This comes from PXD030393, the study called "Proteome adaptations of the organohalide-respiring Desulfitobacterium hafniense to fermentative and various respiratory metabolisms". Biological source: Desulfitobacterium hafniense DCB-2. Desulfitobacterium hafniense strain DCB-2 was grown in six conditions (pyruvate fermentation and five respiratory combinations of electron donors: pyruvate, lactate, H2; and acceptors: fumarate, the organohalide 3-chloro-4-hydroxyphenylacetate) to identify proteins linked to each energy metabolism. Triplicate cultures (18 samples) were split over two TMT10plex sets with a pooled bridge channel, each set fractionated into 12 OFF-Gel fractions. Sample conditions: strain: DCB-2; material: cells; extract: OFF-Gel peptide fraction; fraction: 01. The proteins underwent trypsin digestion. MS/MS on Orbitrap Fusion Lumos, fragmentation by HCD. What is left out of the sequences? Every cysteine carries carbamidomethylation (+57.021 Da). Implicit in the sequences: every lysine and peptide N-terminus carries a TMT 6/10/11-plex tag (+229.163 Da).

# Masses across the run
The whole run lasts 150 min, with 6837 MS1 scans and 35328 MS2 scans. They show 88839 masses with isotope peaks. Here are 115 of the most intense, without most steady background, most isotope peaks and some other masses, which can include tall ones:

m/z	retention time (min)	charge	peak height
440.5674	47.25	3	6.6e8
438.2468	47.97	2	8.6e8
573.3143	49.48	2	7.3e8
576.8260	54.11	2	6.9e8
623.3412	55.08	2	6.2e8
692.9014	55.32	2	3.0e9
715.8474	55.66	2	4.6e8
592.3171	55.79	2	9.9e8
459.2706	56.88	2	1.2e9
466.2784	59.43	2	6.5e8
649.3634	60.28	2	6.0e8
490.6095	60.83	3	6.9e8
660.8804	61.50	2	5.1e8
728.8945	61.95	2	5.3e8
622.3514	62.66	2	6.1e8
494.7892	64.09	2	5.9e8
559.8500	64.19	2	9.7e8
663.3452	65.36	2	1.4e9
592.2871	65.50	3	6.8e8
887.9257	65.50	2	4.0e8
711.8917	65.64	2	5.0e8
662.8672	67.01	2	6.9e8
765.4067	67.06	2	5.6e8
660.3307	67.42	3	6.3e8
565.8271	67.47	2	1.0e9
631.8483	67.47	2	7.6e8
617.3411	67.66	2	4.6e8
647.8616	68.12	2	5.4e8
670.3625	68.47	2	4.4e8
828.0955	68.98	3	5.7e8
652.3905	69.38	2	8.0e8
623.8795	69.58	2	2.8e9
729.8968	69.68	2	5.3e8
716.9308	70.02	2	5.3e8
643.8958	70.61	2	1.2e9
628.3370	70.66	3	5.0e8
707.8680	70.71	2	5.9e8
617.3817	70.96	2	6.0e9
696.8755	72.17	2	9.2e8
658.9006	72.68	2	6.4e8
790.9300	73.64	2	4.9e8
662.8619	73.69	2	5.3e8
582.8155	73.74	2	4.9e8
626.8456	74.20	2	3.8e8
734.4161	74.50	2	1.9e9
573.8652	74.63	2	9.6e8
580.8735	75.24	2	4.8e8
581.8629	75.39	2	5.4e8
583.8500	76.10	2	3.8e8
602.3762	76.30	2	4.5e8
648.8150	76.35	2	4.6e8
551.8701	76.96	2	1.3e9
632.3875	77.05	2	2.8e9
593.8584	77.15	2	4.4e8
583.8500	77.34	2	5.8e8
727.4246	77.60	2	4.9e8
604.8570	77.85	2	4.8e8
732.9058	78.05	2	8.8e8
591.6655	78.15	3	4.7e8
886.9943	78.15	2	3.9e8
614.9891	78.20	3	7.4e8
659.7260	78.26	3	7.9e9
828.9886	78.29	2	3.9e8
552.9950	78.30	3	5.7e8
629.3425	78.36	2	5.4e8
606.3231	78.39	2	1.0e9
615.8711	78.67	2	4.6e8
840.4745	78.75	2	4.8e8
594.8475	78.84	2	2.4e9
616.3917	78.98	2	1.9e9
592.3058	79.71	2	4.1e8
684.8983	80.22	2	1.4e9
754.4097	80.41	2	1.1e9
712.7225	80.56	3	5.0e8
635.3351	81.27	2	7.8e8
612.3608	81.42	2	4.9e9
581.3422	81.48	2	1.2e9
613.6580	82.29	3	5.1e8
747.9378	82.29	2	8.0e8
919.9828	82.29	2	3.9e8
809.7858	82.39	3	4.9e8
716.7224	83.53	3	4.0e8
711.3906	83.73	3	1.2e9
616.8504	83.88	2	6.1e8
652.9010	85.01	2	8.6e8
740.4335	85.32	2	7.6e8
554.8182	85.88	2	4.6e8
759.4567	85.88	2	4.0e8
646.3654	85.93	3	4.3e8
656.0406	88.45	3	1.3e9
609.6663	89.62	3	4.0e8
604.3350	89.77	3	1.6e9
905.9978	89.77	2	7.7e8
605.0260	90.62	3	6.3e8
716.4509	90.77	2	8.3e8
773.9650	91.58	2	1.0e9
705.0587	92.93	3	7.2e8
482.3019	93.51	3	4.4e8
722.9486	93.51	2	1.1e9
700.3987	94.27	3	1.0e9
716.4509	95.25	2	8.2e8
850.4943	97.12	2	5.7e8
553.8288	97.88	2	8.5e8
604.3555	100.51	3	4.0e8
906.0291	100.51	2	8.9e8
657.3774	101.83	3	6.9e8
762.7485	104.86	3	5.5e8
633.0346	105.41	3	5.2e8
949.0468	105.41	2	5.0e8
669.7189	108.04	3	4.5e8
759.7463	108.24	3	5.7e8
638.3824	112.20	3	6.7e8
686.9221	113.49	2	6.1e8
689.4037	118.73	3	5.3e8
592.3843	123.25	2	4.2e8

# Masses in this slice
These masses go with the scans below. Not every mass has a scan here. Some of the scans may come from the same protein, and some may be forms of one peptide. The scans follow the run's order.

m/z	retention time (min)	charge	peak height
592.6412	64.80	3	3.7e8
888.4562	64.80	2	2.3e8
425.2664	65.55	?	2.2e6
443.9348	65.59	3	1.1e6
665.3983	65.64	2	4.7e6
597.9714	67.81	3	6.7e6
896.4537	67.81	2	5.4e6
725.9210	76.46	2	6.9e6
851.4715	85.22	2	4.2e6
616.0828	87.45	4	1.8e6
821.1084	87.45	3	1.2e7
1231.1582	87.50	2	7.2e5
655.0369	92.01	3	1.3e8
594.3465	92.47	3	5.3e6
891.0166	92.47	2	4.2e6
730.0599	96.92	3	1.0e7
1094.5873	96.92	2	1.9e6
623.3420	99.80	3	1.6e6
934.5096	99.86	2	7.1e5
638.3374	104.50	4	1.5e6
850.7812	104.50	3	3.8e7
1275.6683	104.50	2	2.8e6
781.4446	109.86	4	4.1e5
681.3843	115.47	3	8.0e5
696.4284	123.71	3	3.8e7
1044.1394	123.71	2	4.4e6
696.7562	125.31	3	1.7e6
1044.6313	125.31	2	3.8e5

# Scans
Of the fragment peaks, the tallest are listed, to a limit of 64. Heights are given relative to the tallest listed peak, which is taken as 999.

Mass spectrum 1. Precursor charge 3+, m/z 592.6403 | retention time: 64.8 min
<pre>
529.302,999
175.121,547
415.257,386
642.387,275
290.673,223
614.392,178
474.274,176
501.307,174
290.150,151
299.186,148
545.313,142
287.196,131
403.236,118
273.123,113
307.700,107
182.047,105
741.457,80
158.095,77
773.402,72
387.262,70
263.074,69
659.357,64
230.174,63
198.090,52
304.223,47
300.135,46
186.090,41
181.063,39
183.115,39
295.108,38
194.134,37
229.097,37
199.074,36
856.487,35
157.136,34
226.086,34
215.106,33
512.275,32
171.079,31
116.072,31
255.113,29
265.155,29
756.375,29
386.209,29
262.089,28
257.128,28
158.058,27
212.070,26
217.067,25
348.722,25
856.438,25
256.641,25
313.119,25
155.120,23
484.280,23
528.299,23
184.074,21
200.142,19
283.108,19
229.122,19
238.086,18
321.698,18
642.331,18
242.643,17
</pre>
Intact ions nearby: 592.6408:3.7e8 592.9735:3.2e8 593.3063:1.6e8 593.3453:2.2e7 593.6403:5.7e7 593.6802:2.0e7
Ion assignments:
175.121: y1
290.150: y2
403.236: y3
474.274: y4
545.313: y5
659.357: y6
773.402: y7
287.196: b1
415.257: b2
529.302: b3
642.387: b4
741.457: b5
856.487: b6
158.095: y1-NH3
273.123: y2-NH3
386.209: y3-NH3
642.331: y6-NH3
756.375: y7-NH3
856.438: y8-CH4SO
512.275: b3-NH3
387.262: a2
501.307: a3
614.392: a4
186.090: int. NA
215.106: int. VD
229.097: int. NN
229.122: int. ID
257.128: int. NAA
262.089: int. M[+15.9949]N
263.074: int. DM[+15.9949]
300.135: int. NNA
230.174: intact tag
Putative peptide: GQNIVDM[+15.9949]NNAAIDR 0.99
Protein: Pyruvate:ferredoxin oxidoreductase (Dhaf_0054, B8FY18)

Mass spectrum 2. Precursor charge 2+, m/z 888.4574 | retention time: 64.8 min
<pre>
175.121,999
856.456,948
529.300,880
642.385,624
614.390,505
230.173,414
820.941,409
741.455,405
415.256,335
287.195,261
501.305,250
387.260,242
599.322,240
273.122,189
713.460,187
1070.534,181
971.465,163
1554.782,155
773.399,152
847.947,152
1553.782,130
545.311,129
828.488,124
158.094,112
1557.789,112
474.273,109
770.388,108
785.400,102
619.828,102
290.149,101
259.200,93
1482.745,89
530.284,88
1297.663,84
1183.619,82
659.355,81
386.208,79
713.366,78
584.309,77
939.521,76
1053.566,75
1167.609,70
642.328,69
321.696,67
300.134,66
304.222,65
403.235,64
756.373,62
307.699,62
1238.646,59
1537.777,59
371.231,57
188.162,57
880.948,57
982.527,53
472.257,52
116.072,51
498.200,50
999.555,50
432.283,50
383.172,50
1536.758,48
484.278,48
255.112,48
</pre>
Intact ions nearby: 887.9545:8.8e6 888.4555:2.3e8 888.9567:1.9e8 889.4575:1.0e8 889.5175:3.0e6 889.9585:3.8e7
Same neutral mass as scan 1, at another charge and at about the same time. Recurring here: that scan's b5, y1, y2, y3, y4, y5, y6 and y7.
Ion assignments:
175.121: y1
290.149: y2
403.235: y3
474.273: y4
545.311: y5
659.355: y6
773.399: y7
287.195: b1
415.256: b2
529.300: b3
642.385: b4
741.455: b5
158.094: y1-NH3
273.122: y2-NH3
386.208: y3-NH3
642.328: y6-NH3
756.373: y7-NH3
971.465: y9-CH4SO
1070.534: y10-CH4SO
1183.619: y11-CH4SO
1297.663: y12-CH4SO
939.521: b7-CH4SO
1053.566: b8-CH4SO
1167.609: b9-CH4SO
1238.646: b10-CH4SO
259.200: a1
387.260: a2
501.305: a3
614.390: a4
713.460: a5
856.456: prec-CH4SO^2
300.134: int. NNA
230.173: intact tag
Putative peptide: GQNIVDM[+15.9949]NNAAIDR 0.98
Protein: Pyruvate:ferredoxin oxidoreductase (Dhaf_0054, B8FY18)

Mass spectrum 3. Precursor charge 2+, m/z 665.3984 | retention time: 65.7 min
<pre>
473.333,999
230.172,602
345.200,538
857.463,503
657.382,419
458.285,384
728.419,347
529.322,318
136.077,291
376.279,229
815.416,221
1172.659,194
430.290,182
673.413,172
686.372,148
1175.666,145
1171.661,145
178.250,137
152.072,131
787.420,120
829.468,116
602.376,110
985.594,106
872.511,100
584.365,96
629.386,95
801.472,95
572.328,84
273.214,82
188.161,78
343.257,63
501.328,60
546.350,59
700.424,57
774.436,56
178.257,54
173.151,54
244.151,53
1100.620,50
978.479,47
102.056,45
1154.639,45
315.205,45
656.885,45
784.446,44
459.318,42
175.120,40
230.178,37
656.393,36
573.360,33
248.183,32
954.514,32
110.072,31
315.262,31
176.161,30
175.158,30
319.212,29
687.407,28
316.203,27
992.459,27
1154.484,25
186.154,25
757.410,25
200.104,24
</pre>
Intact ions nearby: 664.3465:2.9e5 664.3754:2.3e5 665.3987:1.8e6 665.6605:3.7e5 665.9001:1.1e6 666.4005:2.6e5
Ion assignments:
376.279: y1
473.333: y2
602.376: y3
673.413: y4
801.472: y5
872.511: y6
985.594: y7
345.200: b1
458.285: b2
529.322: b3
657.382: b4
728.419: b5
857.463: b6
954.514: b7
584.365: y3-H2O
784.446: y5-NH3
430.290: a2
501.328: a3
629.386: a4
700.424: a5
829.468: a6
656.393: prec-H2O^2
656.885: prec-NH3^2
200.104: int. AQ
102.056: E immonium
230.172: intact tag
Putative peptide: N[+0.9840]LAQAEPK 0.99
Protein: Pyruvate:ferredoxin oxidoreductase (Dhaf_0054, B8FY18)

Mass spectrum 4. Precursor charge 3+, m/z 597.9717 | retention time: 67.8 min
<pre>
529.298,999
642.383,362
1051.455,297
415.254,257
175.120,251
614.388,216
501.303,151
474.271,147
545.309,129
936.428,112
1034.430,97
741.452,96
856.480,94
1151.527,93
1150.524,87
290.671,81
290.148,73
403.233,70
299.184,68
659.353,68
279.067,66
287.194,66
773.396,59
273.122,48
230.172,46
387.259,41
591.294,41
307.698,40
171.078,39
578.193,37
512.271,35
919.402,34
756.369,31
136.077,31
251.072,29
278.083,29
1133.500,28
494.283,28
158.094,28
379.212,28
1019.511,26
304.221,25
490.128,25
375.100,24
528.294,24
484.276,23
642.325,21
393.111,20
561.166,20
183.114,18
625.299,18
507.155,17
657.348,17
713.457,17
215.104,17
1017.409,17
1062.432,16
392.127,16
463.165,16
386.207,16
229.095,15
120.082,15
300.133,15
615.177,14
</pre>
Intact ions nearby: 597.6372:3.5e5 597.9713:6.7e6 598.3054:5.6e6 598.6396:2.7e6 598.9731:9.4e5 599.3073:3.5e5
Against scan 2, the neutral mass is about 15.99 Da heavier. The peaks in common include that scan's b5, y1, y2, y3, y4, y5, y6 and y7.
Ion assignments:
175.120: y1
290.148: y2
403.233: y3
474.271: y4
545.309: y5
659.353: y6
773.396: y7
936.428: y8
1051.455: y9
1150.524: y10
287.194: b1
415.254: b2
529.298: b3
642.383: b4
741.452: b5
856.480: b6
1019.511: b7
158.094: y1-NH3
273.122: y2-NH3
386.207: y3-NH3
642.325: y6-NH3
756.369: y7-NH3
919.402: y8-NH3
1034.430: y9-NH3
1133.500: y10-NH3
512.271: b3-NH3
387.259: a2
501.303: a3
614.388: a4
713.457: a5
215.104: int. VD
229.095: int. NN
251.072: int. DM[+31.9898]-CO
278.083: int. M[+31.9898]N
279.067: int. DM[+31.9898]
300.133: int. NNA
392.127: int. M[+31.9898]NN
393.111: int. DM[+31.9898]N
463.165: int. M[+31.9898]NNA
507.155: int. DM[+31.9898]NN
230.172: intact tag
1151.527: y10 isotope
Putative peptide: GQNIVDM[+31.9898]NNAAIDR 0.90
Protein: Pyruvate:ferredoxin oxidoreductase (Dhaf_0054, B8FY18)

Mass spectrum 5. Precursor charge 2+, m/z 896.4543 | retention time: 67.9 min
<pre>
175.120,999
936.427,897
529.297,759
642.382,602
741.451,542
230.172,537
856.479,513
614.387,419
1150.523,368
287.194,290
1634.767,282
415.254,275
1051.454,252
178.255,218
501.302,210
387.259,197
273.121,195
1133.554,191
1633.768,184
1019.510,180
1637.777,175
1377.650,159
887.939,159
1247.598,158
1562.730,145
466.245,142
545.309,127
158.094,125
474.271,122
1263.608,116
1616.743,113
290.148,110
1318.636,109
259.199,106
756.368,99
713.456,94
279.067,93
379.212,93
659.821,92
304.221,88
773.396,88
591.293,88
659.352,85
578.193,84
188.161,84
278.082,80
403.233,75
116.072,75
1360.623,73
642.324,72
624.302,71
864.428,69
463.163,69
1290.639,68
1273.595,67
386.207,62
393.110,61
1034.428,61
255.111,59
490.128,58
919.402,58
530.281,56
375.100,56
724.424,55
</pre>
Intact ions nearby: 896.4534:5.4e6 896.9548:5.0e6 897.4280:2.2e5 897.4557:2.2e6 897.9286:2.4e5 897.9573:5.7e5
Same neutral mass as scan 4, in a different charge state and at about the same time. The peaks in common include that scan's y3, y4, y5, y6, y7, y8, y9 and y10.
Ion assignments:
175.120: y1
290.148: y2
403.233: y3
474.271: y4
545.309: y5
659.352: y6
773.396: y7
936.427: y8
1051.454: y9
1150.523: y10
1263.608: y11
1377.650: y12
287.194: b1
415.254: b2
529.297: b3
642.382: b4
741.451: b5
856.479: b6
1019.510: b7
1133.554: b8
1247.598: b9
1318.636: b10
158.094: y1-NH3
273.121: y2-NH3
386.207: y3-NH3
642.324: y6-NH3
756.368: y7-NH3
919.402: y8-NH3
1034.428: y9-NH3
1360.623: y12-NH3
724.424: b5-NH3
259.199: a1
387.259: a2
501.302: a3
614.387: a4
713.456: a5
1290.639: a10
887.939: prec-NH3^2
278.082: int. M[+31.9898]N
279.067: int. DM[+31.9898]
393.110: int. DM[+31.9898]N
463.163: int. M[+31.9898]NNA
230.172: intact tag
Putative peptide: GQNIVDM[+31.9898]NNAAIDR 0.90
Protein: Pyruvate:ferredoxin oxidoreductase (Dhaf_0054, B8FY18)

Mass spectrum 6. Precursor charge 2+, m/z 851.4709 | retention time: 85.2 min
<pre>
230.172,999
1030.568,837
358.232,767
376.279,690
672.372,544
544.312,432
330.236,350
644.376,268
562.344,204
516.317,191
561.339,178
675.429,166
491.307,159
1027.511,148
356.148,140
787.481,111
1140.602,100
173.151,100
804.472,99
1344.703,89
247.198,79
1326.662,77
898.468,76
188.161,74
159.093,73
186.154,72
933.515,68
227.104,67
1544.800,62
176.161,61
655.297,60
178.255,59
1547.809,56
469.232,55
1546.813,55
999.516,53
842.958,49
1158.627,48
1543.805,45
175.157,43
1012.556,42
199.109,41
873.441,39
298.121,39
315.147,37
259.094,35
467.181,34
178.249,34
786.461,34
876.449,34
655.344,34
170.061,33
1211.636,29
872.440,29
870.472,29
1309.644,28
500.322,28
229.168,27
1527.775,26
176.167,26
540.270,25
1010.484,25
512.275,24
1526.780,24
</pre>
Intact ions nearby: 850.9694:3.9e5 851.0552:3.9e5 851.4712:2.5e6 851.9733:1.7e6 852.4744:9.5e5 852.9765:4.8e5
Ion assignments:
376.279: y1
491.307: y2
562.344: y3
675.429: y4
804.472: y5
933.515: y6
1030.568: y7
1158.627: y8
1344.703: y9
358.232: b1
544.312: b2
672.372: b3
898.468: b5
1027.511: b6
1140.602: b7
1211.636: b8
1326.662: b9
786.461: y5-H2O
1012.556: y7-H2O
655.344: b3-NH3
1010.484: b6-NH3
1309.644: b9-NH3
330.236: a1
516.317: a2
644.376: a3
870.472: a5
999.516: a6
842.958: prec-NH3^2
199.109: int. PE-CO
227.104: int. PE
259.094: int. EE
315.147: int. WQ
356.148: int. PEE
469.232: int. PEEL
540.270: int. PEELA
655.297: int. PEELAD
159.093: W immonium
230.172: intact tag
Putative peptide: QWQPEELADK 0.99
Protein: Pyruvate:ferredoxin oxidoreductase (Dhaf_0054, B8FY18)

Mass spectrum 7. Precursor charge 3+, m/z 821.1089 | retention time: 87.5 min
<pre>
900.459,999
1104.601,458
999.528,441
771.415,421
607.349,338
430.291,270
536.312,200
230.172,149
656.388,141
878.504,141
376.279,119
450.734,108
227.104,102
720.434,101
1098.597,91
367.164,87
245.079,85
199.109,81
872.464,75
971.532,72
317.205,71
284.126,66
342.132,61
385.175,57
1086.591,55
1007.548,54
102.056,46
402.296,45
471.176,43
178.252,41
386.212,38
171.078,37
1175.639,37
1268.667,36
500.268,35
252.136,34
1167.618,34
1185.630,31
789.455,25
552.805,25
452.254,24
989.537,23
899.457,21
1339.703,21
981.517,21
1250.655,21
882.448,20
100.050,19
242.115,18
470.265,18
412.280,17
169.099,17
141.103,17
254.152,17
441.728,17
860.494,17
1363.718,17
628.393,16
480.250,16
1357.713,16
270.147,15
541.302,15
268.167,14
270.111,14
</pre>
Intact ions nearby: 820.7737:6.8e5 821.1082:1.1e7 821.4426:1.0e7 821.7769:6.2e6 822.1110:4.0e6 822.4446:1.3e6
Ion assignments:
376.279: y1
536.312: y2
607.349: y3
720.434: y4
878.504: y6
1007.548: y7
1104.601: y8
552.805: y8^2
1175.639: y9
1363.718: y11
317.205: b1
430.291: b2
656.388: b4
771.415: b5
900.459: b6
999.528: b7
1098.597: b8
1185.630: b9
1357.713: b11
860.494: y6-H2O
989.537: y7-H2O
1086.591: y8-H2O
412.280: b2-H2O
882.448: b6-H2O
981.517: b7-H2O
1167.618: b9-H2O
1268.667: b10-H2O
1339.703: b11-H2O
402.296: a2
628.393: a4
872.464: a6
971.532: a7
141.103: int. AP-CO
169.099: int. AP
199.109: int. PE-CO
227.104: int. PE
245.079: int. ED
252.136: int. TAP-H2O
270.147: int. TAP
284.126: int. PEG
342.132: int. PED
385.175: int. PEGT
471.176: int. PEDE
102.056: E immonium
230.172: intact tag
Putative peptide: SLPEDEVVSTAPEGTIACK 0.99
Protein: Pyruvate:ferredoxin oxidoreductase (Dhaf_0054, B8FY18)

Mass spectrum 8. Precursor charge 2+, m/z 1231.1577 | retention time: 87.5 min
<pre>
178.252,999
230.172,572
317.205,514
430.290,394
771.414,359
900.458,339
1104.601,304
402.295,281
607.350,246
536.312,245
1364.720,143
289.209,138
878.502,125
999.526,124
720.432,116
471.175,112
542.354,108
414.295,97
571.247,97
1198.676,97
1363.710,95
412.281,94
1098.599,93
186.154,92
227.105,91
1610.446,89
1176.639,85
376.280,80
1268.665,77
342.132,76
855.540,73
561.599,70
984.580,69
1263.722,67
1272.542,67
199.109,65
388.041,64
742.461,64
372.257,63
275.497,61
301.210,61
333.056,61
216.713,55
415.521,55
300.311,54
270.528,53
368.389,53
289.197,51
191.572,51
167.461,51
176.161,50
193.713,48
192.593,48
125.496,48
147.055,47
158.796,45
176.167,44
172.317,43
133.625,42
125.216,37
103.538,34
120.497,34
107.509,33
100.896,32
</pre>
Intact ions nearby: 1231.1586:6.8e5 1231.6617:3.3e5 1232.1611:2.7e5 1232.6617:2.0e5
Same neutral mass as scan 7, in a different charge state and at about the same time. The peaks in common include scan 7's b8, y1, y2, y3, y4, y6, y8 and y11.
Ion assignments:
376.280: y1
536.312: y2
607.350: y3
720.432: y4
878.502: y6
1104.601: y8
1363.710: y11
317.205: b1
430.290: b2
771.414: b5
900.458: b6
999.526: b7
1098.599: b8
412.281: b2-H2O
1268.665: b10-H2O
289.209: a1
402.295: a2
199.109: int. PE-CO
227.105: int. PE
342.132: int. PED
471.175: int. PEDE
230.172: intact tag
1364.720: y11 isotope
Putative peptide: SLPEDEVVSTAPEGTIACK 0.99
Protein: Pyruvate:ferredoxin oxidoreductase (Dhaf_0054, B8FY18)

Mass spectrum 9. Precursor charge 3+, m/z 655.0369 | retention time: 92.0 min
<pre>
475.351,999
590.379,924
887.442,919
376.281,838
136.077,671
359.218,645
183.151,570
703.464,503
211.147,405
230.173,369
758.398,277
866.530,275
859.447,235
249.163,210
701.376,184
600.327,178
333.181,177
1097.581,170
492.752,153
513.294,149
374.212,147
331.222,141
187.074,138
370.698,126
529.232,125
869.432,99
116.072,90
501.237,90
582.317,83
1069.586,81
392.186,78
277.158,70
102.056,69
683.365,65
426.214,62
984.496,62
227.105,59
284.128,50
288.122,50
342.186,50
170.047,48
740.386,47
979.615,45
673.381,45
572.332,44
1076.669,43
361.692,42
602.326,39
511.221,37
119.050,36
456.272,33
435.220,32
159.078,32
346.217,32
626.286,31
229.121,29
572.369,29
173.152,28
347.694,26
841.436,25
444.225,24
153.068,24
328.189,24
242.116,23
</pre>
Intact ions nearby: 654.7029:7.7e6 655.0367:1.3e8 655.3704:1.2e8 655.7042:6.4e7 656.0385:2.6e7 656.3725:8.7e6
Ion assignments:
376.281: y1
475.351: y2
590.379: y3
703.464: y4
866.530: y5
979.615: y6
1076.669: y7
359.218: b1
456.272: b2
513.294: b3
600.327: b4
701.376: b5
758.398: b6
887.442: b7
984.496: b8
1097.581: b9
572.369: y3-H2O
582.317: b4-H2O
683.365: b5-H2O
740.386: b6-H2O
869.432: b7-H2O
331.222: a1
572.332: a4
673.381: a5
859.447: a7
1069.586: a9
159.078: int. TG
183.151: int. PL-CO
187.074: int. GE
211.147: int. PL
227.105: int. EP
229.121: int. LD
242.116: int. PGS
249.163: int. LY-CO
277.158: int. LY
284.128: int. GEP
288.122: int. TGE
328.189: int. LDV
374.212: int. PLY
392.186: int. YLD
529.232: int. PGSTGE
602.326: int. PLYLD
102.056: E immonium
136.077: Y immonium
230.173: intact tag
Putative peptide: EPGSTGEPLYLDVK 0.99
Protein: Pyruvate:ferredoxin oxidoreductase (Dhaf_0054, B8FY18)

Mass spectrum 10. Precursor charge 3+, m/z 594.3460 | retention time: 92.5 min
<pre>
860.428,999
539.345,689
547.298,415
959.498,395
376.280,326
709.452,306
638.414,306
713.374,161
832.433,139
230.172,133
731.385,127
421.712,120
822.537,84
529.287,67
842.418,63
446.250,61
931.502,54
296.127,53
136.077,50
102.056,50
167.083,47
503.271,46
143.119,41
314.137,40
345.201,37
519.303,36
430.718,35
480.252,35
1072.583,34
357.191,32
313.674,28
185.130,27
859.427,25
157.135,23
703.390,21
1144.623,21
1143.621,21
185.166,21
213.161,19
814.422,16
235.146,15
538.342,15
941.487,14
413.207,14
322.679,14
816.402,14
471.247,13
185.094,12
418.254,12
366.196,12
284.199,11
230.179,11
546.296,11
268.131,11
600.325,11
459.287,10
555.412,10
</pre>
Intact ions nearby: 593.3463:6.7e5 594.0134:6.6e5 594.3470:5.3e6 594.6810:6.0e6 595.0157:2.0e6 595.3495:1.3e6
Ion assignments:
376.280: y1
539.345: y2
638.414: y3
709.452: y4
822.537: y5
345.201: b1
446.250: b2
547.298: b3
731.385: b5
860.428: b6
959.498: b7
1072.583: b8
1143.621: b9
529.287: b3-H2O
713.374: b5-H2O
842.418: b6-H2O
941.487: b7-H2O
418.254: a2
519.303: a3
703.390: a5
832.433: a6
931.502: a7
157.135: int. LA-CO
167.083: int. PS-H2O
185.094: int. PS
185.130: int. LA
185.166: int. VL-CO
213.161: int. VL
284.199: int. VLA
296.127: int. PSQ[+0.9840]-H2O
314.137: int. PSQ[+0.9840]
413.207: int. PSQ[+0.9840]V
136.077: Y immonium
230.172: intact tag
1144.623: b9 isotope
Putative peptide: DTTPSQ[+0.9840]VLAVYK 0.99
Protein: Pyruvate:ferredoxin oxidoreductase (Dhaf_0054, B8FY18)

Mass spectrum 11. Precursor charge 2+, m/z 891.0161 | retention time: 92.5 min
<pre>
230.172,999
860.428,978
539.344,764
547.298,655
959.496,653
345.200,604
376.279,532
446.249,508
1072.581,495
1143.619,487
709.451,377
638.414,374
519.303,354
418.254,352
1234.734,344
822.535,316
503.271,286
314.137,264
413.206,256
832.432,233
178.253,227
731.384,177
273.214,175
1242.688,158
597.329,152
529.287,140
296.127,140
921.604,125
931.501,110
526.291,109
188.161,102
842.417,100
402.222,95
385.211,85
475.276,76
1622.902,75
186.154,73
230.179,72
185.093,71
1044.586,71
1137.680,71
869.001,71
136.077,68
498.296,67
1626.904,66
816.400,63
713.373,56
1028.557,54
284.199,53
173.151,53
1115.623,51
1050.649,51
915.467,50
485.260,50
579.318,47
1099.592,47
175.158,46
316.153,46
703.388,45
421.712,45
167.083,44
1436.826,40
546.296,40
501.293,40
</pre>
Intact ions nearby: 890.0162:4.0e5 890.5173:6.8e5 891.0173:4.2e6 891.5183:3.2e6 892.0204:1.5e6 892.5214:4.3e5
Same neutral mass as scan 10, in a different charge state and at about the same time. Shared peaks include scan 10's b7, b8, b9, y1, y2, y3, y4 and y5.
Ion assignments:
376.279: y1
539.344: y2
638.414: y3
709.451: y4
822.535: y5
921.604: y6
1050.649: y7
1137.680: y8
1234.734: y9
1436.826: y11
345.200: b1
446.249: b2
547.298: b3
731.384: b5
860.428: b6
959.496: b7
1072.581: b8
1143.619: b9
1242.688: b10
529.287: b3-H2O
713.373: b5-H2O
842.417: b6-H2O
418.254: a2
519.303: a3
703.388: a5
832.432: a6
931.501: a7
1044.586: a8
1115.623: a9
167.083: int. PS-H2O
185.093: int. PS
284.199: int. VLA
296.127: int. PSQ[+0.9840]-H2O
314.137: int. PSQ[+0.9840]
316.153: int. SQ[+0.9840]V
413.206: int. PSQ[+0.9840]V
526.291: int. PSQ[+0.9840]VL
597.329: int. PSQ[+0.9840]VLA
136.077: Y immonium
230.172: intact tag
Putative peptide: DTTPSQ[+0.9840]VLAVYK 0.99
Protein: Pyruvate:ferredoxin oxidoreductase (Dhaf_0054, B8FY18)

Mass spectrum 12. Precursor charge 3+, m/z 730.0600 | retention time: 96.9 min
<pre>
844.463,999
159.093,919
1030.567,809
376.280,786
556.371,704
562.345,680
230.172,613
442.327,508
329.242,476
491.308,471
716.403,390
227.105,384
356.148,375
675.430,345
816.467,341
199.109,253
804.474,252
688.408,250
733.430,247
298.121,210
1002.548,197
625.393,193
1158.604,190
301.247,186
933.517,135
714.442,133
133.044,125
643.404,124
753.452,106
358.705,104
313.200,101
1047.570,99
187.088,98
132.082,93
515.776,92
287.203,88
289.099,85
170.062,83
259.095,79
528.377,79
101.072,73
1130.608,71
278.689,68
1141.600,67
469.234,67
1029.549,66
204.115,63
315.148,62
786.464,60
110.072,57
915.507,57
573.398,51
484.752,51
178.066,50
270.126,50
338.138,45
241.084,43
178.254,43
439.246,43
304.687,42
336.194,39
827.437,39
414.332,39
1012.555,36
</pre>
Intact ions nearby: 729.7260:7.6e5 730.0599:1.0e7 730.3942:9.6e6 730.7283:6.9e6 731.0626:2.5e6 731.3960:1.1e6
Relative to scan 6, the neutral mass is about 486.23 Da heavier. Shared peaks include scan 6's y1, y2, y3, y4, y5, y6 and y7. Shifted by that mass: scan 6's b1 to 844.463 (b5 here), b3 to 1158.604 (b7 here).
Ion assignments:
376.280: y1
491.308: y2
562.345: y3
675.430: y4
804.474: y5
933.517: y6
1030.567: y7
329.242: b1
442.327: b2
556.371: b3
716.403: b4
844.463: b5
1158.604: b7
786.464: y5-H2O
915.507: y6-H2O
1012.555: y7-H2O
1141.600: y8-NH3
827.437: b5-NH3
301.247: a1
414.332: a2
528.377: a3
688.408: a4
816.467: a5
1130.608: a7
199.109: int. PE-CO
227.105: int. PE
241.084: int. EE-H2O
259.095: int. EE
289.099: int. CQ
315.148: int. QW
338.138: int. PEE-H2O
356.148: int. PEE
469.234: int. PEEL
101.072: Q immonium
133.044: C(cam) immonium
159.093: W immonium
230.172: intact tag
Putative peptide: VLNCQWQPEELADK 0.99
Protein: Pyruvate:ferredoxin oxidoreductase (Dhaf_0054, B8FY18)

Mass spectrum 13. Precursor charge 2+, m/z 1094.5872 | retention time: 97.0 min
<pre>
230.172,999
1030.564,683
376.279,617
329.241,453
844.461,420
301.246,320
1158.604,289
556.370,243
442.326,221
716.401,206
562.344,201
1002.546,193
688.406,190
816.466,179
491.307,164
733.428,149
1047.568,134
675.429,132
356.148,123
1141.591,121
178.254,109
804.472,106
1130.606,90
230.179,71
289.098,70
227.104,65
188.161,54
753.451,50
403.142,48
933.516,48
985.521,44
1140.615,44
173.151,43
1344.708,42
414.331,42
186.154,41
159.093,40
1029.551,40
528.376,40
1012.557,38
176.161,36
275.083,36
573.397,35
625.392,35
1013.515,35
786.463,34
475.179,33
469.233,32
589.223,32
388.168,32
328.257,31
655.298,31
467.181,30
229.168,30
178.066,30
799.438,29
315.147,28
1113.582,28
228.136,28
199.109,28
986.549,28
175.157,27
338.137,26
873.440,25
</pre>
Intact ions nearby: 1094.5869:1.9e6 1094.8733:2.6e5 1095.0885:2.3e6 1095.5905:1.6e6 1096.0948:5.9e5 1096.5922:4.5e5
Same neutral mass as scan 12, at another charge and at about the same time. Recurring here: that scan's b7, y1, y2, y3, y4, y5, y6 and y7.
Ion assignments:
376.279: y1
491.307: y2
562.344: y3
675.429: y4
804.472: y5
933.516: y6
1030.564: y7
1344.708: y9
329.241: b1
442.326: b2
556.370: b3
716.401: b4
844.461: b5
1158.604: b7
786.463: y5-H2O
1012.557: y7-H2O
1140.615: y8-H2O
1013.515: b6-NH3
301.246: a1
414.331: a2
528.376: a3
688.406: a4
816.466: a5
1130.606: a7
199.109: int. PE-CO
227.104: int. PE
228.136: int. LN
275.083: int. NC
289.098: int. CQ
315.147: int. QW
338.137: int. PEE-H2O
356.148: int. PEE
388.168: int. LNC
403.142: int. NCQ
469.233: int. PEEL
475.179: int. CQW
589.223: int. NCQW
655.298: int. PEELAD
159.093: W immonium
230.172: intact tag
Putative peptide: VLNCQWQPEELADK 0.99
Protein: Pyruvate:ferredoxin oxidoreductase (Dhaf_0054, B8FY18)

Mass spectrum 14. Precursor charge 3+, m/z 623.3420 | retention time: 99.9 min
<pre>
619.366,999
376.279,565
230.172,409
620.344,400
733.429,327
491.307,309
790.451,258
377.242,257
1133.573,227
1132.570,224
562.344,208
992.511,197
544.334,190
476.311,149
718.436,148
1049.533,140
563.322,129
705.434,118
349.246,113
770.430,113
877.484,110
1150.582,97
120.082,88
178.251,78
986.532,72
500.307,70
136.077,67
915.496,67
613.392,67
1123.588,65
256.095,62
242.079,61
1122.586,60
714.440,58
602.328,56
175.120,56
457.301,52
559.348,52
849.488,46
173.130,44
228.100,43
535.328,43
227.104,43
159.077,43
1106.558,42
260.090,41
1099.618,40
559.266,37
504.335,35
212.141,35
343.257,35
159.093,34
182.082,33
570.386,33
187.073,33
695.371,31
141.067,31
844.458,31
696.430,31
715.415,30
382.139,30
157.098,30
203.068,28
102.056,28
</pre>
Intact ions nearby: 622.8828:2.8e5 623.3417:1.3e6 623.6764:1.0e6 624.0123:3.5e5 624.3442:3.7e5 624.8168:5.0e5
Ion assignments:
376.279: y1
491.307: y2
562.344: y3
619.366: y4
718.436: y5
377.242: b1
563.322: b2
620.344: b3
733.429: b4
790.451: b5
877.484: b6
992.511: b7
1049.533: b8
1150.582: b9
544.334: y3-H2O
602.328: b3-H2O
715.415: b4-H2O
1132.570: b9-H2O
349.246: a1
535.328: a2
705.434: a4
849.488: a6
1122.586: a9
141.067: int. GT-H2O
157.098: int. VG
159.077: int. GT
187.073: int. AN[+0.9840]
203.068: int. SD
242.079: int. GSD-H2O
260.090: int. GSD
120.082: F immonium
159.093: W immonium
230.172: intact tag
1123.588: a9 isotope
1133.573: b9-H2O isotope
Putative peptide: FWGLGSDGTVGAN[+0.9840]K 0.99
Protein: Pyruvate:ferredoxin oxidoreductase (Dhaf_0054, B8FY18)

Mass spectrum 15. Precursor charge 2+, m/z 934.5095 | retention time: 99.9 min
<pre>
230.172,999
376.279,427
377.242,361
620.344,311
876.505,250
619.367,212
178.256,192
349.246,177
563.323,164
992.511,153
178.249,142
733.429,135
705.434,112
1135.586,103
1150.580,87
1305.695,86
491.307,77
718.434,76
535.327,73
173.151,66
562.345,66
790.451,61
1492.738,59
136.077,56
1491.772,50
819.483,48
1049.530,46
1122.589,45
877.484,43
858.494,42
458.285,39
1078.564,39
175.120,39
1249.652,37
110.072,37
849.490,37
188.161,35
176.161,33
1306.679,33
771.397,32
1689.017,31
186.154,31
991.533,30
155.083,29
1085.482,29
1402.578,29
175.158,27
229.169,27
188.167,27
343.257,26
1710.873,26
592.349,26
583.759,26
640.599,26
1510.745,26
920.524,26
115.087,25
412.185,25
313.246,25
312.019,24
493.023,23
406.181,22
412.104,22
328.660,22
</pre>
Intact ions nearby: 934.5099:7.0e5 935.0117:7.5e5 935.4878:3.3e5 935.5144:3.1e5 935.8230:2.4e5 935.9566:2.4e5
Same neutral mass as scan 14, in a different charge state and at about the same time. The peaks in common include that scan's b7, b8, b9, y1, y2, y3, y4 and y5.
Ion assignments:
376.279: y1
491.307: y2
562.345: y3
619.367: y4
718.434: y5
819.483: y6
876.505: y7
991.533: y8
1078.564: y9
1135.586: y10
1305.695: y12
1491.772: y13
377.242: b1
563.323: b2
620.344: b3
733.429: b4
790.451: b5
877.484: b6
992.511: b7
1049.530: b8
1150.580: b9
1249.652: b10
1306.679: b11
1492.738: b13
858.494: y7-H2O
349.246: a1
535.327: a2
592.349: a3
705.434: a4
849.490: a6
1122.589: a9
230.172: intact tag
Putative peptide: FWGLGSDGTVGAN[+0.9840]K 0.99
Protein: Pyruvate:ferredoxin oxidoreductase (Dhaf_0054, B8FY18)

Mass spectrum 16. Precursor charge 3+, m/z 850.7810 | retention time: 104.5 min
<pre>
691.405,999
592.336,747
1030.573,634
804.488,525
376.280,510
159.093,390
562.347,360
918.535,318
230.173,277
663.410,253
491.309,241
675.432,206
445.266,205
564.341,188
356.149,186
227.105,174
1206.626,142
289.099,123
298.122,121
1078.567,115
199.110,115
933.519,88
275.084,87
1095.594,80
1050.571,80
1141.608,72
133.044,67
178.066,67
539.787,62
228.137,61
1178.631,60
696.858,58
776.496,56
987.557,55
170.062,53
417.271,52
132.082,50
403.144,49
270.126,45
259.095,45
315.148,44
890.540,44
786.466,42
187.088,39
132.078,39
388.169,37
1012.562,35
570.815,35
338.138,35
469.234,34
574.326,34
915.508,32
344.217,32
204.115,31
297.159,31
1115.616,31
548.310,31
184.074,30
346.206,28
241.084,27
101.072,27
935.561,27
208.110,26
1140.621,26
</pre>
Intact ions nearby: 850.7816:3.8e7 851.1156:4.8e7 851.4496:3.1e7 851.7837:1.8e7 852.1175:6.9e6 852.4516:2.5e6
Relative to scan 13, this peptide measures about 362.16 Da heavier. The peaks in common include scan 13's y1, y2, y3, y4, y6 and y7. Shifted by that mass: scan 13's b1 to 691.405 (b5 here), b2 to 804.488 (b6 here), b3 to 918.535 (b7 here), b4 to 1078.567 (b8 here), b5 to 1206.626 (b9 here).
Ion assignments:
376.280: y1
491.309: y2
562.347: y3
675.432: y4
933.519: y6
1030.573: y7
344.217: b2
445.266: b3
592.336: b4
691.405: b5
804.488: b6
918.535: b7
1078.567: b8
1206.626: b9
915.508: y6-H2O
1012.562: y7-H2O
1140.621: y8-H2O
1141.608: y8-NH3
570.815: y8-H2O^2
574.326: b4-H2O
417.271: a3
564.341: a4
663.410: a5
776.496: a6
890.540: a7
1050.571: a8
1178.631: a9
199.110: int. PE-CO
227.105: int. PE
228.137: int. LN
241.084: int. EE-H2O
259.095: int. EE
275.084: int. NC
289.099: int. CQ
315.148: int. QW
338.138: int. PEE-H2O
356.149: int. PEE
388.169: int. LNC
403.144: int. NCQ
469.234: int. PEEL
101.072: Q immonium
133.044: C(cam) immonium
159.093: W immonium
230.173: intact tag
Putative peptide: GGTFVLNCQWQPEELADK 0.99
Protein: Pyruvate:ferredoxin oxidoreductase (Dhaf_0054, B8FY18)

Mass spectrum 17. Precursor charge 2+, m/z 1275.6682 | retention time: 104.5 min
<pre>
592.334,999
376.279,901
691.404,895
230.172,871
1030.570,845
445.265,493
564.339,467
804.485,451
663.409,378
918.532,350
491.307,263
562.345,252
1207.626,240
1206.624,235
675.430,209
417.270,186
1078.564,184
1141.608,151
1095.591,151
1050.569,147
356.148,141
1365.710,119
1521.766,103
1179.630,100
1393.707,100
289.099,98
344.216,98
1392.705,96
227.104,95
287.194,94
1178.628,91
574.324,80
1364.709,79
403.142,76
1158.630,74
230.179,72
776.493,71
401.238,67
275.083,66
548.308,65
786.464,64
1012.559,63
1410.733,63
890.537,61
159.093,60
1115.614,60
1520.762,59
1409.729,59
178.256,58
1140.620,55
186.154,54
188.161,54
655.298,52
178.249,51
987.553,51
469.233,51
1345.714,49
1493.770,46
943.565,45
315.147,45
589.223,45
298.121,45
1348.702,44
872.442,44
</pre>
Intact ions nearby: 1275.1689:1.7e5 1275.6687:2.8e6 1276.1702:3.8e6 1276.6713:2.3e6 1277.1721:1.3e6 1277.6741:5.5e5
The same neutral mass as scan 16, at another charge and at about the same time. Recurring here: scan 16's b7, b8, b9, y1, y2, y3, y4 and y7.
Ion assignments:
376.279: y1
491.307: y2
562.345: y3
675.430: y4
1030.570: y7
1158.630: y8
287.194: b1
344.216: b2
445.265: b3
592.334: b4
691.404: b5
804.485: b6
918.532: b7
1078.564: b8
1206.624: b9
1392.705: b10
1520.762: b11
1012.559: y7-H2O
1140.620: y8-H2O
1141.608: y8-NH3
574.324: b4-H2O
417.270: a3
564.339: a4
663.409: a5
776.493: a6
890.537: a7
1050.569: a8
1178.628: a9
1364.709: a10
227.104: int. PE
275.083: int. NC
289.099: int. CQ
315.147: int. QW
356.148: int. PEE
403.142: int. NCQ
469.233: int. PEEL
589.223: int. NCQW
655.298: int. PEELAD
159.093: W immonium
230.172: intact tag
1179.630: a9 isotope
1207.626: b9 isotope
1365.710: a10 isotope
1393.707: b10 isotope
1521.766: b11 isotope
Putative peptide: GGTFVLNCQWQPEELADK 0.99
Protein: Pyruvate:ferredoxin oxidoreductase (Dhaf_0054, B8FY18)

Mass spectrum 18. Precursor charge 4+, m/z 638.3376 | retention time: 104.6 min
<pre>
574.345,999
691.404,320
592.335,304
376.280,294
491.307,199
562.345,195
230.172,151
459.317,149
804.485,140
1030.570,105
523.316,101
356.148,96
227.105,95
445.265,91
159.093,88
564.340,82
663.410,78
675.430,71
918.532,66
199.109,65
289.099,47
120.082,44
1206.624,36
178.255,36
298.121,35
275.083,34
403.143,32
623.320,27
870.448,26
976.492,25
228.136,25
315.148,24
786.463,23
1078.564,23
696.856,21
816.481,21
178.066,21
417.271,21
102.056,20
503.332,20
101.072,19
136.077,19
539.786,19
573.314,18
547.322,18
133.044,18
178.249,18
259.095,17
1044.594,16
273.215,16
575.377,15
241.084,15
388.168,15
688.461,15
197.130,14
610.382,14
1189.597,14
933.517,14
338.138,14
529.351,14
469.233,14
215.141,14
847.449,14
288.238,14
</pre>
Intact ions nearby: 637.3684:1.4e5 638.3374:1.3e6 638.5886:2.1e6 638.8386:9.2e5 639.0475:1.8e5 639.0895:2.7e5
Same neutral mass as scan 16, at another charge and at about the same time. Shared peaks include that scan's b8, b9, y1, y2, y3, y4, y6 and y7.
Ion assignments:
376.280: y1
491.307: y2
562.345: y3
675.430: y4
933.517: y6
1030.570: y7
445.265: b3
592.335: b4
691.404: b5
804.485: b6
918.532: b7
1078.564: b8
1206.624: b9
1189.597: b9-NH3
417.271: a3
564.340: a4
663.410: a5
199.109: int. PE-CO
227.105: int. PE
228.136: int. LN
241.084: int. EE-H2O
259.095: int. EE
275.083: int. NC
289.099: int. CQ
315.148: int. QW
338.138: int. PEE-H2O
356.148: int. PEE
388.168: int. LNC
403.143: int. NCQ
469.233: int. PEEL
101.072: Q immonium
102.056: E immonium
120.082: F immonium
133.044: C(cam) immonium
159.093: W immonium
230.172: intact tag
Putative peptide: GGTFVLNCQWQPEELADK 0.99
Protein: Pyruvate:ferredoxin oxidoreductase (Dhaf_0054, B8FY18)
Likely also present: DVEPEALQIIAQK [z=3] - b3 573.314, y3 575.377, y4 688.461, b6 870.448

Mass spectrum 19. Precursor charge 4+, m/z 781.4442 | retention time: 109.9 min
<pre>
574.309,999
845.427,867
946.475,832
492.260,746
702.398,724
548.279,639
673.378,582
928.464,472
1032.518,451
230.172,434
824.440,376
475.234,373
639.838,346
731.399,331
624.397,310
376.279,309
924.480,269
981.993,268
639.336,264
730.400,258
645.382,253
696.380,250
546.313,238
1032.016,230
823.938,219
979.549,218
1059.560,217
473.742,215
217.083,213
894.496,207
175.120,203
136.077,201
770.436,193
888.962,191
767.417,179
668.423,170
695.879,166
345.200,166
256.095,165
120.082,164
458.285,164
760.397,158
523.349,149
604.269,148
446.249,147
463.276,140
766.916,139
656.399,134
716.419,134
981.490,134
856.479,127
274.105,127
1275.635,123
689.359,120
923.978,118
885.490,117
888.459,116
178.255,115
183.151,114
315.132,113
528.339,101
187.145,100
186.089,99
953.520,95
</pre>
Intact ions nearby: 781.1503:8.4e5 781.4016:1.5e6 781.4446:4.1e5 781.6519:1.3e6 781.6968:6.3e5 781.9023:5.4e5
Ion assignments:
376.279: y1
523.349: y2
624.397: y3
528.339: b3
656.399: b4
856.479: b6
770.436: b10^2
894.496: b12^2
979.549: b14^2
885.490: b12-H2O^2
120.082: F immonium
230.172: intact tag
Putative peptide: NLAQAEPKNDFTIGIVDDVTFK 0.90
Protein: Pyruvate:ferredoxin oxidoreductase (Dhaf_0054, B8FY18)

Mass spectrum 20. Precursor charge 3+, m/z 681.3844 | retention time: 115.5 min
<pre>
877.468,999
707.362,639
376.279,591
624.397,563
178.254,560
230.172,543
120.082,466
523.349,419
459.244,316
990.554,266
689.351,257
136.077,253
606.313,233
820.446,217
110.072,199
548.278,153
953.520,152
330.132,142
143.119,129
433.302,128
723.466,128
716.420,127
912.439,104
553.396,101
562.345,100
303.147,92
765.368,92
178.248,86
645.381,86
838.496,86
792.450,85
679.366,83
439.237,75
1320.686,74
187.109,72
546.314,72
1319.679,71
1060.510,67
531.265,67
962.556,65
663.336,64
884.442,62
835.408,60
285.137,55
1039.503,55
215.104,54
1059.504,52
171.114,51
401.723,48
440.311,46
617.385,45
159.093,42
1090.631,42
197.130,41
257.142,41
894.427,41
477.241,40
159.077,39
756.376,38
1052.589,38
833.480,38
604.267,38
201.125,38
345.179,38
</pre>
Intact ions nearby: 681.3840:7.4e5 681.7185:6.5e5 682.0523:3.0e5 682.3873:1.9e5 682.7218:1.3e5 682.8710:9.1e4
Against scan 19, the neutral mass is about 1080.62 Da lighter. Shared peaks include scan 19's y1, y2 and y3.
Ion assignments:
376.279: y1
523.349: y2
624.397: y3
723.466: y4
838.496: y5
953.520: y6
1052.589: y7
792.450: y12^2
459.244: b2
606.313: b3
707.362: b4
820.446: b5
877.468: b6
990.554: b7
1319.679: b10
689.351: b4-H2O
679.366: a4
962.556: a7
143.119: int. IG-CO
171.114: int. IG
187.109: int. VD-CO
201.125: int. VT
215.104: int. VD
330.132: int. VDD
477.241: int. DFTI
120.082: F immonium
230.172: intact tag
1320.686: b10 isotope
Putative peptide: NDFTIGIVDDVTFK 0.99
Protein: Pyruvate:ferredoxin oxidoreductase (Dhaf_0054, B8FY18)

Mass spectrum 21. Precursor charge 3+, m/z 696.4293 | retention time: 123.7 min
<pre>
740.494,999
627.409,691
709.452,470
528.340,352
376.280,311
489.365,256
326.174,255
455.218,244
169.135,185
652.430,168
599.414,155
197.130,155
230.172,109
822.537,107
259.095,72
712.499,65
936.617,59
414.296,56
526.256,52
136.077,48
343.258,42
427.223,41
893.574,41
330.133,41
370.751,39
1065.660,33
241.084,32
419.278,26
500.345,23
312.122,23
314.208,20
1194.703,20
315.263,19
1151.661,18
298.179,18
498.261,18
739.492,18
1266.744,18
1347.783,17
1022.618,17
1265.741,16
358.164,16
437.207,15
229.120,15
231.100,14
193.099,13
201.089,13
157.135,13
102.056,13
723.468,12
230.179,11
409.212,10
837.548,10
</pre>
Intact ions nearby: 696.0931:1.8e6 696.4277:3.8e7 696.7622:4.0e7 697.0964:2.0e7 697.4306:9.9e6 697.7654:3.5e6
Ion assignments:
376.280: y1
489.365: y2
652.430: y3
709.452: y4
822.537: y5
893.574: y6
1022.618: y7
1151.661: y8
1347.783: y10
343.258: b1
414.296: b2
528.340: b3
627.409: b4
740.494: b5
837.548: b6
936.617: b7
1065.660: b8
1194.703: b9
1265.741: b10
723.468: b5-NH3
315.263: a1
500.345: a3
599.414: a4
712.499: a5
169.135: int. PV-CO
197.130: int. PV
201.089: int. EA
229.120: int. VE
231.100: int. EE-CO
241.084: int. EE-H2O
259.095: int. EE
312.122: int. EEA-H2O
326.174: int. PVE
330.133: int. EEA
358.164: int. VEE
455.218: int. PVEE
526.256: int. PVEEA
102.056: E immonium
136.077: Y immonium
230.172: intact tag
1266.744: b10 isotope
Putative peptide: LANVIPVEEALGYLK 0.99
Protein: Pyruvate:ferredoxin oxidoreductase (Dhaf_0054, B8FY18)

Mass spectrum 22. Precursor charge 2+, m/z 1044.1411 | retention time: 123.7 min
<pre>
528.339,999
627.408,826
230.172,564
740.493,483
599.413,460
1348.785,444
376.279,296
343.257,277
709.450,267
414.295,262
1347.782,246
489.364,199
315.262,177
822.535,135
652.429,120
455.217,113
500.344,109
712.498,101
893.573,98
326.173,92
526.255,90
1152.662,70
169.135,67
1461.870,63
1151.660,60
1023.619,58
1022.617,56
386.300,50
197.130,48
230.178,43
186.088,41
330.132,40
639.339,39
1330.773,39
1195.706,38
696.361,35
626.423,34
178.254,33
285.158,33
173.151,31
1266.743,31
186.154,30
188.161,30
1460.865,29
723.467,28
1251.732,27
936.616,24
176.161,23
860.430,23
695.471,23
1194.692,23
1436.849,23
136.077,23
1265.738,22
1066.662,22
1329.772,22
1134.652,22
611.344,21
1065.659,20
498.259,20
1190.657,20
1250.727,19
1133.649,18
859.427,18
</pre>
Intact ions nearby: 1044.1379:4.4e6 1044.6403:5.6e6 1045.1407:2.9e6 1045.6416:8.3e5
The same neutral mass as scan 21, at another charge and at about the same time. The peaks in common include that scan's y2, y3, y4, y5, y6, y7, y8 and y10.
Ion assignments:
376.279: y1
489.364: y2
652.429: y3
709.450: y4
822.535: y5
893.573: y6
1022.617: y7
1151.660: y8
1250.727: y9
1347.782: y10
1460.865: y11
343.257: b1
414.295: b2
528.339: b3
627.408: b4
740.493: b5
936.616: b7
1065.659: b8
1265.738: b10
1133.649: y8-H2O
1329.772: y10-H2O
723.467: b5-NH3
315.262: a1
386.300: a2
500.344: a3
599.413: a4
712.498: a5
169.135: int. PV-CO
186.088: int. AN
197.130: int. PV
285.158: int. ANV
326.173: int. PVE
330.132: int. EEA
455.217: int. PVEE
526.255: int. PVEEA
639.339: int. PVEEAL
136.077: Y immonium
230.172: intact tag
1023.619: y7 isotope
1066.662: b8 isotope
1134.652: y8-H2O isotope
1152.662: y8 isotope
1251.732: y9 isotope
1266.743: b10 isotope
Putative peptide: LANVIPVEEALGYLK 0.99
Protein: Pyruvate:ferredoxin oxidoreductase (Dhaf_0054, B8FY18)

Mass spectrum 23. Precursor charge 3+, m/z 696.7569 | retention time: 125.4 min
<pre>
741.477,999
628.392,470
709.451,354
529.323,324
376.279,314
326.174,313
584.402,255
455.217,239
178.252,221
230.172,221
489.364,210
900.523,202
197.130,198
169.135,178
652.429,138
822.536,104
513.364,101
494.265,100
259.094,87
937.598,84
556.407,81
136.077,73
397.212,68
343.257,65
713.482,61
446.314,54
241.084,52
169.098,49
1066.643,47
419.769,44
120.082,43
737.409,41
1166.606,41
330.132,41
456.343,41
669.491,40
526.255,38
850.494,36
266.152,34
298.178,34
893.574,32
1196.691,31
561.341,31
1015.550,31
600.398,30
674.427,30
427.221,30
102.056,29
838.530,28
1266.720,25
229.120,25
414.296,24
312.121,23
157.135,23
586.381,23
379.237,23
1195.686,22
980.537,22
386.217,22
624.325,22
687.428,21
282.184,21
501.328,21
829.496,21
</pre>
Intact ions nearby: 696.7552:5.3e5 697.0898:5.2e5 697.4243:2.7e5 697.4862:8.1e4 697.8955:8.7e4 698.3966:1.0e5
Against scan 22, the neutral mass is about 0.98 Da heavier. The peaks in common include scan 22's b1, b2, y1, y2, y3, y4, y5 and y6. Moved by the same mass: that scan's b3 to 529.323, b4 to 628.392, b5 to 741.477, b7 to 937.598, b8 to 1066.643.
Ion assignments:
376.279: y1
489.364: y2
652.429: y3
709.451: y4
822.536: y5
893.574: y6
343.257: b1
414.296: b2
529.323: b3
628.392: b4
741.477: b5
838.530: b6
937.598: b7
1066.643: b8
1195.686: b9
1266.720: b10
501.328: a3
600.398: a4
713.482: a5
169.135: int. PV-CO
197.130: int. PV
229.120: int. VE
241.084: int. EE-H2O
259.094: int. EE
312.121: int. EEA-H2O
326.174: int. PVE
330.132: int. EEA
455.217: int. PVEE
526.255: int. PVEEA
102.056: E immonium
136.077: Y immonium
230.172: intact tag
1196.691: b9 isotope
Putative peptide: LAN[+0.9840]VIPVEEALGYLK 0.99
Protein: Pyruvate:ferredoxin oxidoreductase (Dhaf_0054, B8FY18)

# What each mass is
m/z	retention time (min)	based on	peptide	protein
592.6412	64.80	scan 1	GQNIVDM[+15.9949]NNAAIDR	Pyruvate:ferredoxin oxidoreductase (B8FY18)
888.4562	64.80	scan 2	GQNIVDM[+15.9949]NNAAIDR	Pyruvate:ferredoxin oxidoreductase (B8FY18)
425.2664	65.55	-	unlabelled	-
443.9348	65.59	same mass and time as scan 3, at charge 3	N[+0.9840]LAQAEPK	Pyruvate:ferredoxin oxidoreductase (B8FY18)
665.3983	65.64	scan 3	N[+0.9840]LAQAEPK	Pyruvate:ferredoxin oxidoreductase (B8FY18)
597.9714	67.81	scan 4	GQNIVDM[+31.9898]NNAAIDR	Pyruvate:ferredoxin oxidoreductase (B8FY18)
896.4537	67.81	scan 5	GQNIVDM[+31.9898]NNAAIDR	Pyruvate:ferredoxin oxidoreductase (B8FY18)
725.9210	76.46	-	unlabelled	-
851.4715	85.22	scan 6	QWQPEELADK	Pyruvate:ferredoxin oxidoreductase (B8FY18)
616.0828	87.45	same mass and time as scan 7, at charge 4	SLPEDEVVSTAPEGTIACK	Pyruvate:ferredoxin oxidoreductase (B8FY18)
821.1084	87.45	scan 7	SLPEDEVVSTAPEGTIACK	Pyruvate:ferredoxin oxidoreductase (B8FY18)
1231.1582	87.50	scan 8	SLPEDEVVSTAPEGTIACK	Pyruvate:ferredoxin oxidoreductase (B8FY18)
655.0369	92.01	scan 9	EPGSTGEPLYLDVK	Pyruvate:ferredoxin oxidoreductase (B8FY18)
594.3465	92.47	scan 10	DTTPSQ[+0.9840]VLAVYK	Pyruvate:ferredoxin oxidoreductase (B8FY18)
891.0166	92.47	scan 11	DTTPSQ[+0.9840]VLAVYK	Pyruvate:ferredoxin oxidoreductase (B8FY18)
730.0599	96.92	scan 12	VLNCQWQPEELADK	Pyruvate:ferredoxin oxidoreductase (B8FY18)
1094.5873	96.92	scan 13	VLNCQWQPEELADK	Pyruvate:ferredoxin oxidoreductase (B8FY18)
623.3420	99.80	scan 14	FWGLGSDGTVGAN[+0.9840]K	Pyruvate:ferredoxin oxidoreductase (B8FY18)
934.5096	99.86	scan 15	FWGLGSDGTVGAN[+0.9840]K	Pyruvate:ferredoxin oxidoreductase (B8FY18)
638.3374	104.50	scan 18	GGTFVLNCQWQPEELADK	Pyruvate:ferredoxin oxidoreductase (B8FY18)
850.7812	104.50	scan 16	GGTFVLNCQWQPEELADK	Pyruvate:ferredoxin oxidoreductase (B8FY18)
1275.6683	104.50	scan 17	GGTFVLNCQWQPEELADK	Pyruvate:ferredoxin oxidoreductase (B8FY18)
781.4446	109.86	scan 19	NLAQAEPKNDFTIGIVDDVTFK	Pyruvate:ferredoxin oxidoreductase (B8FY18)
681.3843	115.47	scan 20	NDFTIGIVDDVTFK	Pyruvate:ferredoxin oxidoreductase (B8FY18)
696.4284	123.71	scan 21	LANVIPVEEALGYLK	Pyruvate:ferredoxin oxidoreductase (B8FY18)
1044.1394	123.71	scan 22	LANVIPVEEALGYLK	Pyruvate:ferredoxin oxidoreductase (B8FY18)
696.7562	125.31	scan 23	LAN[+0.9840]VIPVEEALGYLK	Pyruvate:ferredoxin oxidoreductase (B8FY18)
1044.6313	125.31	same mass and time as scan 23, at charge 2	LAN[+0.9840]VIPVEEALGYLK	Pyruvate:ferredoxin oxidoreductase (B8FY18)

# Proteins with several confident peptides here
- Scans 1, 2, 3, 4, 5, 6, 7, 8, 9, 10, 11, 12, 13, 14, 15, 16, 17, 18, 19, 20, 21, 22 and 23: 12 peptides of Pyruvate:ferredoxin oxidoreductase (Dhaf_0054, B8FY18). These scans cover residues 331-344, 367-433, 505-522, 567-581 and 592-605 of its 1176 residues.